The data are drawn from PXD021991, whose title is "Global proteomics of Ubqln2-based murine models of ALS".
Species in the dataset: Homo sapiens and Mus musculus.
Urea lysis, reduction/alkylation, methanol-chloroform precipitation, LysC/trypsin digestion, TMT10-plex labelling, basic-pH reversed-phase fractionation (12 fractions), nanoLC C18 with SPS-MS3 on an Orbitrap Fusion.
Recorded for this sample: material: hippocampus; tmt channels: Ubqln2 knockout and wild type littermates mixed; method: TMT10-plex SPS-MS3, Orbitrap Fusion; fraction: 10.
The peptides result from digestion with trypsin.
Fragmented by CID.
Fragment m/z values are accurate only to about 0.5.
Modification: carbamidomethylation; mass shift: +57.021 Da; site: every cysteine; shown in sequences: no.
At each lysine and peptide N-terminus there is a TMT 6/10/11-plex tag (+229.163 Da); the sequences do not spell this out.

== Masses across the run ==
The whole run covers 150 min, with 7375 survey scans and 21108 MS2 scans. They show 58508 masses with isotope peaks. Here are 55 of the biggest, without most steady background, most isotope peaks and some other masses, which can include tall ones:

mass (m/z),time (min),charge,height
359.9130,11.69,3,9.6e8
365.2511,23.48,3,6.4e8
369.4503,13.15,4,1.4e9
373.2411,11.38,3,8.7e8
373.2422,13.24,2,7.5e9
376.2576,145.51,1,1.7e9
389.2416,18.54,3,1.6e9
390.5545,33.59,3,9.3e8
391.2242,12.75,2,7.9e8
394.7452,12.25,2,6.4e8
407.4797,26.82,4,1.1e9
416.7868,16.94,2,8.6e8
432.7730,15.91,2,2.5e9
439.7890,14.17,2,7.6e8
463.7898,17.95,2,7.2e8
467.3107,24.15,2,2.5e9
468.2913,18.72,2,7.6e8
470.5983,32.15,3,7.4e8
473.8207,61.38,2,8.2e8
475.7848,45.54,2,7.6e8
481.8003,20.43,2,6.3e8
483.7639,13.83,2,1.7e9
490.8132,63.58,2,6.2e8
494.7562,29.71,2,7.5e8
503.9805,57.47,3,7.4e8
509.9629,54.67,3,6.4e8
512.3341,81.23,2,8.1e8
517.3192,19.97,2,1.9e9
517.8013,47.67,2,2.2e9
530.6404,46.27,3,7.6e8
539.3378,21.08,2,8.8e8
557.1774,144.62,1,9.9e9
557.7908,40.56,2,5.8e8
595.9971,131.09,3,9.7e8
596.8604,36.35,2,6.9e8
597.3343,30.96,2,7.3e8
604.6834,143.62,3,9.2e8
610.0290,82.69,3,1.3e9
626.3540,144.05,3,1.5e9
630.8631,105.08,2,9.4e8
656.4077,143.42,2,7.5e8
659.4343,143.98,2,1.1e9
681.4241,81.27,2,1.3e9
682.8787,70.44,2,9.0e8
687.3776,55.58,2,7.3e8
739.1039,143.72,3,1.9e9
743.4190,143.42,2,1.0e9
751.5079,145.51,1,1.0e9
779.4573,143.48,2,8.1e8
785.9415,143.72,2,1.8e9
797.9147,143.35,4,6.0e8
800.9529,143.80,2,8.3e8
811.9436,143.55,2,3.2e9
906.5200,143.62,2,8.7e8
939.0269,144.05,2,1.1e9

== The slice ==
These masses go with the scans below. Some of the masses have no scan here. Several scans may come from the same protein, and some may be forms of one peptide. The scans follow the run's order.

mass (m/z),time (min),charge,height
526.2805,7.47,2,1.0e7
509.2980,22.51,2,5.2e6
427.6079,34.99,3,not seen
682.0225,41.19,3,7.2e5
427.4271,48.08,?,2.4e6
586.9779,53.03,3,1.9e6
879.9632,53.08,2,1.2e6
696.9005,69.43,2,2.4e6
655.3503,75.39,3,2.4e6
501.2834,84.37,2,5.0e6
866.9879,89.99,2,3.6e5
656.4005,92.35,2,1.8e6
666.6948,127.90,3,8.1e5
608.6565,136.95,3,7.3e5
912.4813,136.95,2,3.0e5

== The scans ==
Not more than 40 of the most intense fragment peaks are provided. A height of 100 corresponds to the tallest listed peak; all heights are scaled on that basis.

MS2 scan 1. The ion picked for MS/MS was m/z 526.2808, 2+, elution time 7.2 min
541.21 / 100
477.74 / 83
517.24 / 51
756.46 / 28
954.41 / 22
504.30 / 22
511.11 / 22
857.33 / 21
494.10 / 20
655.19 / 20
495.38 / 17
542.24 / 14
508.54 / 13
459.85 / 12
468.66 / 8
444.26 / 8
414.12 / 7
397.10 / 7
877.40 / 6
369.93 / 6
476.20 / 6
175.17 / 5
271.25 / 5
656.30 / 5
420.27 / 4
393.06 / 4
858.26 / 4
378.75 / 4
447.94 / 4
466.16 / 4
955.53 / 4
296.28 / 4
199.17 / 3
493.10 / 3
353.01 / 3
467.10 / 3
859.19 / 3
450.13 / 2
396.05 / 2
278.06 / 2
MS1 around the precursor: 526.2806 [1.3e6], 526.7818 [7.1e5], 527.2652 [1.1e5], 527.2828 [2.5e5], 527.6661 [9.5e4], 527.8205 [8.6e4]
Putative IDs: unassigned

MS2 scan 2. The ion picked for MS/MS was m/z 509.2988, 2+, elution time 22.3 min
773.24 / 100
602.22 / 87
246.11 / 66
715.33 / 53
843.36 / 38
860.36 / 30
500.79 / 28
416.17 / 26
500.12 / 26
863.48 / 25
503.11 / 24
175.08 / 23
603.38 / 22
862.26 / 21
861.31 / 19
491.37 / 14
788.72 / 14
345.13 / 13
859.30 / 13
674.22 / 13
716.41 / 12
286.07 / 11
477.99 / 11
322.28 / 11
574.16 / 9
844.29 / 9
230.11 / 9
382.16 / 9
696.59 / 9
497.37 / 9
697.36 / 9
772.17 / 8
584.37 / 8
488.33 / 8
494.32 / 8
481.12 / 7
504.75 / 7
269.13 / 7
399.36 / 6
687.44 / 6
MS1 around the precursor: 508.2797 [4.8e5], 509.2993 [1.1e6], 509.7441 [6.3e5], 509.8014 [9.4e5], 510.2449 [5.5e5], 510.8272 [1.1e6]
Putative IDs:
1) GESVLQR (0.95)
Source protein: Arf-GAP with coiled-coil, ANK repeat and PH domain-containing protein (Acap3, Q6NXL5)
Matched peaks:
- y5, 602.22
- b5, 715.33
- b6, 843.36
- b2 or y3, 416.17
- prec-H2O++, 500.12
- b3, 503.11
- y1, 175.08
- y5 isotope, 603.38
- b5 isotope, 716.41
- y2-NH3, 286.07
- b6 isotope, 844.29
- a5, 687.44

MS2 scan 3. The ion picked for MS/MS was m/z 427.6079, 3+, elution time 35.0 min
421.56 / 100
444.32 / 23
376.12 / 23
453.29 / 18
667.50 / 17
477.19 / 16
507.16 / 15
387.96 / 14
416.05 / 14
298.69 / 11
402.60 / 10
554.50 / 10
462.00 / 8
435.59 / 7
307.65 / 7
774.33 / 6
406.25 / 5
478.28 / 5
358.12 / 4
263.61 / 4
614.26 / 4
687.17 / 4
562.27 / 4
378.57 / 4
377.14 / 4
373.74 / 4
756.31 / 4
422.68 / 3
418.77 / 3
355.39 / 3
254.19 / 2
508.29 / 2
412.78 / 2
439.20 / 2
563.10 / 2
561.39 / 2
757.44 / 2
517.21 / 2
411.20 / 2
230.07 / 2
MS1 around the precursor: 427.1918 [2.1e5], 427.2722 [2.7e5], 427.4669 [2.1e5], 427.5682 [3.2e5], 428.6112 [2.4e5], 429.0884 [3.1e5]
Putative IDs:
1) QPVIHTK (0.98)
Source protein: Very low-density lipoprotein receptor (Vldlr, P98156)
Matched peaks:
- prec-H2O+++, 421.56
- b6-H2O++, 444.32
- y1, 376.12
- b6++ or y6-H2O++, 453.29
- y2, 477.19
- b5++, 402.60
- y3++, 307.65
- y2 isotope, 478.28
- y3, 614.26
- y1 isotope, 377.14

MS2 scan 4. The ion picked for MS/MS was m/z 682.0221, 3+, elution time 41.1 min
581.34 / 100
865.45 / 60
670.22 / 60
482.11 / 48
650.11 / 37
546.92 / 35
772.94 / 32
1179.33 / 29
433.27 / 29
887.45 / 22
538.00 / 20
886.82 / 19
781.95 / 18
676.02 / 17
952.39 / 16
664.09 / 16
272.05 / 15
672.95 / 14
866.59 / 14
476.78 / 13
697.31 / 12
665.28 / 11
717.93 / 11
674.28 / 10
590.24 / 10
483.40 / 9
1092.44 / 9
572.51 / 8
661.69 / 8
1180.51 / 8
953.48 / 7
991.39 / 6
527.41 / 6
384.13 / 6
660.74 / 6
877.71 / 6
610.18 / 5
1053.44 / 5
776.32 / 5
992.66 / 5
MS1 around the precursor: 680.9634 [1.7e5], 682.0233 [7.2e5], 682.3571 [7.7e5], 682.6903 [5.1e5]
Putative IDs:
1) TPSSSSSQTSPASQPLPR (0.90)
Source protein: Adenomatous polyposis coli protein 2 (Apc2, Q9Z1K7)
Matched peaks:
- b10-H2O++, 581.34
- y8, 865.45
- y4, 482.11
- b9++, 546.92
- b14-H2O++, 772.94
- b10, 1179.33
- y8++, 433.27
- b16++, 886.82
- b14++, 781.95
- prec-H2O+++, 676.02
- y9, 952.39
- y2, 272.05
- y8 isotope, 866.59
- y9++, 476.78
- y6, 697.31
- b13++, 717.93
- b12++, 674.28
- b10++, 590.24
- b9, 1092.44
- b10 isotope, 1180.51
- y9 isotope, 953.48
- b8, 991.39
- y10++, 527.41
- b16-H2O++, 877.71
- y5, 610.18
- y10, 1053.44
- b6, 776.32

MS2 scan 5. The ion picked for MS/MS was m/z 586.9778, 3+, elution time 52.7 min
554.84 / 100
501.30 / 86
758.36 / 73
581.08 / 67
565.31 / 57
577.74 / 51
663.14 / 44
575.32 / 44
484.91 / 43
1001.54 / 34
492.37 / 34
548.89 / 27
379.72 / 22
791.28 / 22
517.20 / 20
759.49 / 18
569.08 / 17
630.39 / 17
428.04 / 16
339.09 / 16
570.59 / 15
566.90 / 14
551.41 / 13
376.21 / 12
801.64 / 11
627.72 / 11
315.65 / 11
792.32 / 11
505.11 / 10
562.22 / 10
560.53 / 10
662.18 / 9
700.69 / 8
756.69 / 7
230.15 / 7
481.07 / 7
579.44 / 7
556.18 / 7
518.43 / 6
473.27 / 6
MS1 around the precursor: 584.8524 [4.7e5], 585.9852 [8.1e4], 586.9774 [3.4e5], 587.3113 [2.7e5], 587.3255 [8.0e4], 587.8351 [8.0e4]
Putative IDs:
1) ASEIQPLQGTSENR (0.90)
Source protein: Isoform 2 of Major facilitator superfamily domain-containing protein 6 (Mfsd6, Q8CBH5-2) (or a close relative)
Matched peaks:
- y9++, 501.30
- b5, 758.36
- prec-H2O+++, 581.08
- y10++, 565.31
- b9++, 577.74
- y6, 663.14
- b7++, 484.91
- y9, 1001.54
- b8++, 548.89
- b5++, 379.72
- y7, 791.28
- b3, 517.20
- b5 isotope, 759.49
- b4, 630.39
- b10++, 627.72
- b4++, 315.65
- y7 isotope, 792.32
- y4, 505.11
- y10-H2O++, 556.18

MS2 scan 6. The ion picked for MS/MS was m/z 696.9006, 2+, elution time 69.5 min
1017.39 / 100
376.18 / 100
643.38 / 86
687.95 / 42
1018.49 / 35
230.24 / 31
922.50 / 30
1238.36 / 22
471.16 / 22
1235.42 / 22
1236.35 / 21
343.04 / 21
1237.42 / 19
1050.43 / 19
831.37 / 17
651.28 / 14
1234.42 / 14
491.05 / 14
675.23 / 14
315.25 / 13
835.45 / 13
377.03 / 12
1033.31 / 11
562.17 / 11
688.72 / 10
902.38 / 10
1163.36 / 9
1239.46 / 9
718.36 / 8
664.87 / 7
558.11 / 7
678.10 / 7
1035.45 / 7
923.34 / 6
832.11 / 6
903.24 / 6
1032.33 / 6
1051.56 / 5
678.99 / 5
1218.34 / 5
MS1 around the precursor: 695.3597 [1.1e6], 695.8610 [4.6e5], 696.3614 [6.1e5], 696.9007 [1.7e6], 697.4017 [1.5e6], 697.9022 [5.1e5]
Putative IDs:
1) LQSCLADK (0.99)
Source protein: Tax1-binding protein 1 homolog (Tax1bp1, Q3UKC1)
Matched peaks:
- b7, 1017.39
- y1, 376.18
- prec-H2O++, 687.95
- b7 isotope, 1018.49
- y6, 922.50
- b2, 471.16
- b1, 343.04
- y7, 1050.43
- b5, 831.37
- y2, 491.05
- y4, 675.23
- a1, 315.25
- y5, 835.45
- y1 isotope, 377.03
- y7-NH3, 1033.31
- y3, 562.17
- b6, 902.38
- b4, 718.36
- b3, 558.11
- y6 isotope, 923.34
- b6 isotope, 903.24
- y7-H2O, 1032.33
- y7 isotope, 1051.56

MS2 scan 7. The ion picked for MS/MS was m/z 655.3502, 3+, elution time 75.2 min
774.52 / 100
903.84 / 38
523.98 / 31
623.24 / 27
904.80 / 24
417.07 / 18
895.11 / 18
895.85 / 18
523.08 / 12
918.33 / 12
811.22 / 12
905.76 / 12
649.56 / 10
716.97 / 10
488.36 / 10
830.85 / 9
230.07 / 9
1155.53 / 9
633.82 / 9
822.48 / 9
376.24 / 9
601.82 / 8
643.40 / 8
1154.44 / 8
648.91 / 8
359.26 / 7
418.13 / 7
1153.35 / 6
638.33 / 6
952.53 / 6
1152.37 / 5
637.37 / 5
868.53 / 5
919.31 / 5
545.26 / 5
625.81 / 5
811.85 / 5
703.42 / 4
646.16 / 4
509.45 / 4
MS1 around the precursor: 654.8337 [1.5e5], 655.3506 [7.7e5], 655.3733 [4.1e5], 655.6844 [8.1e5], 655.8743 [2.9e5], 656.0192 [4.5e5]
Putative IDs:
1) LCSVKPCEDIER (0.99)
Source protein: Arf-GAP with coiled-coil, ANK repeat and PH domain-containing protein (Acap3, Q6NXL5)
Matched peaks:
- b9++, 774.52
- b5++, 523.98
- y3, 417.07
- b11++, 895.85
- y7, 918.33
- y11++, 811.22
- prec-H2O+++, 649.56
- b8++, 716.97
- y10+++, 488.36
- b10++, 830.85
- y5-H2O or b7-H2O++, 643.40
- y3 isotope, 418.13
- y8++, 638.33
- y7 isotope, 919.31

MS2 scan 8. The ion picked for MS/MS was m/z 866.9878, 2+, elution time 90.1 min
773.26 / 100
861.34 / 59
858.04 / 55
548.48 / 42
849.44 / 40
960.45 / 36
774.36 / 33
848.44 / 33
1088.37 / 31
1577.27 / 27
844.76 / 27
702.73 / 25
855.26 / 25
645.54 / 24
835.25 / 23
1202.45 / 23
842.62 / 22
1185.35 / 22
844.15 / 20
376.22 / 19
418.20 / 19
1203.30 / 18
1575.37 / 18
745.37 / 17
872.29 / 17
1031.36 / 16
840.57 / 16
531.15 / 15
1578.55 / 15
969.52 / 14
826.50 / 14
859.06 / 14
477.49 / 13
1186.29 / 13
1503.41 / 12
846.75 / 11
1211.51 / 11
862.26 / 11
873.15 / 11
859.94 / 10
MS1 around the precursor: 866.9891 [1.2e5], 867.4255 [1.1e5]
Putative IDs:
1) GMLNGAVPSEATK (0.99)
Source protein: Isoform GlyT-1A of Sodium- and chloride-dependent glycine transporter 1 (Slc6a9, P28571-1) (or a close relative)
Matched peaks:
- b6, 773.26
- y6, 861.34
- prec-H2O++, 858.04
- y3, 548.48
- y7, 960.45
- b6 isotope, 774.36
- y9, 1088.37
- b7-NH3, 855.26
- y10, 1202.45
- b10, 1185.35
- y1, 376.22
- b2, 418.20
- y10 isotope, 1203.30
- a6, 745.37
- b7, 872.29
- y8, 1031.36
- b3, 531.15
- b8, 969.52
- b10 isotope, 1186.29
- y6 isotope, 862.26
- b7 isotope, 873.15

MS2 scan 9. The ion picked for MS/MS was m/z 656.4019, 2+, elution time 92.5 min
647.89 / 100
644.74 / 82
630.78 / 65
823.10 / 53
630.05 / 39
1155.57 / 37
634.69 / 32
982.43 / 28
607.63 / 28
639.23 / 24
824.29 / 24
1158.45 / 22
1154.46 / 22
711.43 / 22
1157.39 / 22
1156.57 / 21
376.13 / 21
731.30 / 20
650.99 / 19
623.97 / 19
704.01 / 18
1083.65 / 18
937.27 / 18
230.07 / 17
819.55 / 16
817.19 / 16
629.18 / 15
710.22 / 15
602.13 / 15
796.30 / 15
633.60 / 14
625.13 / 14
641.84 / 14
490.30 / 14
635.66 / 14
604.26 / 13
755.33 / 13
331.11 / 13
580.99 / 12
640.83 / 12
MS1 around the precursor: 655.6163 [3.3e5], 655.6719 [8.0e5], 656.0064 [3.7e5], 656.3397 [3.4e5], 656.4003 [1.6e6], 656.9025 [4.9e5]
Putative IDs:
1) TYSELLK (0.90)
Source protein: Tubulin polyglutamylase complex subunit 1 (Tpgs1, Q99MS8)
Matched peaks:
- b5, 823.10
- b5 isotope, 824.29
- y1, 376.13
- y4, 731.30
- b4, 710.22
- y3, 602.13
- b1, 331.11
- b3, 580.99

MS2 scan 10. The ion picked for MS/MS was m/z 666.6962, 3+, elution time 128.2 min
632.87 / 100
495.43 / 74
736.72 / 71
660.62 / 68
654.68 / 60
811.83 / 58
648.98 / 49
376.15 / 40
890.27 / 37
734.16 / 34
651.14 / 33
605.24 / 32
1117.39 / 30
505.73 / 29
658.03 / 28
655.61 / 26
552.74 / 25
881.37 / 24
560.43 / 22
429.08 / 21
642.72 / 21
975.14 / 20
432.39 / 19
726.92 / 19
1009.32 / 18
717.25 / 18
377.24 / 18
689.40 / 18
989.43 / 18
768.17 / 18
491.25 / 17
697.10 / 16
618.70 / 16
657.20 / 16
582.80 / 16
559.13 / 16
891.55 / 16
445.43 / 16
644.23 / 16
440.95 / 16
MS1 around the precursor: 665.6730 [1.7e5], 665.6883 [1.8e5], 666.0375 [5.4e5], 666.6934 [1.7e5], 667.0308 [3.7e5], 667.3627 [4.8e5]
Putative IDs:
1) SFGQLQVQFENDK (0.99)
Source protein: Family with sequence similarity 184, member A (Fam184a, E9PW83)
Matched peaks:
- b9++, 632.87
- b7++, 495.43
- prec-H2O+++, 660.62
- b12++, 811.83
- b4, 648.98
- y1, 376.15
- b6, 890.27
- y4, 734.16
- y3, 605.24
- b8, 1117.39
- y5, 881.37
- y6, 1009.32
- y4-NH3, 717.25
- b7, 989.43
- y11++, 768.17
- y2, 491.25
- b10++, 697.10
- y8++, 618.70
- b8++, 559.13
- b6++, 445.43

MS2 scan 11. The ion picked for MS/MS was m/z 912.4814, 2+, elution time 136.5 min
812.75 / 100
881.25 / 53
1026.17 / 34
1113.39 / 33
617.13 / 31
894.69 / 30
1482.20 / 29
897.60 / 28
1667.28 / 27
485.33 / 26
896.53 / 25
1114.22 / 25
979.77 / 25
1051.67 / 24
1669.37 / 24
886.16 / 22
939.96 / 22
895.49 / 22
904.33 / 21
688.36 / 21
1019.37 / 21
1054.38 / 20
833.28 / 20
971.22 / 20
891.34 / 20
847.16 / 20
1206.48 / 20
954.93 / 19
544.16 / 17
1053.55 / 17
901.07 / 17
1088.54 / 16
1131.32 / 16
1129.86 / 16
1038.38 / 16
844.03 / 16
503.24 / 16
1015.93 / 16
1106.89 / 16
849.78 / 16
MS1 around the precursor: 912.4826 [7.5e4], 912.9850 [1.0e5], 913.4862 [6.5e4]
Putative IDs:
1) LGSGAFSEVMLAQER (0.90)
Source protein: Calcium/calmodulin-dependent protein kinase type 1B (Pnck, Q9QYK9)
Matched peaks:
- y4-H2O, 485.33
- b4, 544.16
- y4, 503.24

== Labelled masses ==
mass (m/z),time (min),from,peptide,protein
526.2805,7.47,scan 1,unassigned,-
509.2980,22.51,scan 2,GESVLQR,Acap3
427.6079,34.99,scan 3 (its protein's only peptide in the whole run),QPVIHTK,Vldlr (rests on one peptide)
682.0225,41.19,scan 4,TPSSSSSQTSPASQPLPR,Apc2
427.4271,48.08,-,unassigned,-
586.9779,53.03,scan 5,ASEIQPLQGTSENR,Mfsd6 (or a close relative)
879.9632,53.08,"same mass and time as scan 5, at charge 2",ASEIQPLQGTSENR,Mfsd6 (or a close relative)
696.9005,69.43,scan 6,LQSCLADK,Tax1bp1
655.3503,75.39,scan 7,LCSVKPCEDIER,Acap3
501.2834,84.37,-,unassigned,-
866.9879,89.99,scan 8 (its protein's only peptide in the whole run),GMLNGAVPSEATK,Slc6a9 (or a close relative) (rests on one peptide)
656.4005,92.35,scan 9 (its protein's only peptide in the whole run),TYSELLK,Tpgs1 (rests on one peptide)
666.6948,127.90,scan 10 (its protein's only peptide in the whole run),SFGQLQVQFENDK,Fam184a (rests on one peptide)
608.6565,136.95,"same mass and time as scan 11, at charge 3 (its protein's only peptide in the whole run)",LGSGAFSEVMLAQER,Pnck (rests on one peptide)
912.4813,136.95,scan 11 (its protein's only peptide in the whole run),LGSGAFSEVMLAQER,Pnck (rests on one peptide)

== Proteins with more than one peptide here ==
- Scans 2 and 7: 2 peptides of Arf-GAP with coiled-coil, ANK repeat and PH domain-containing protein (Acap3, Q6NXL5). These scans cover residues 317-328 and 402-408 of its 833 residues.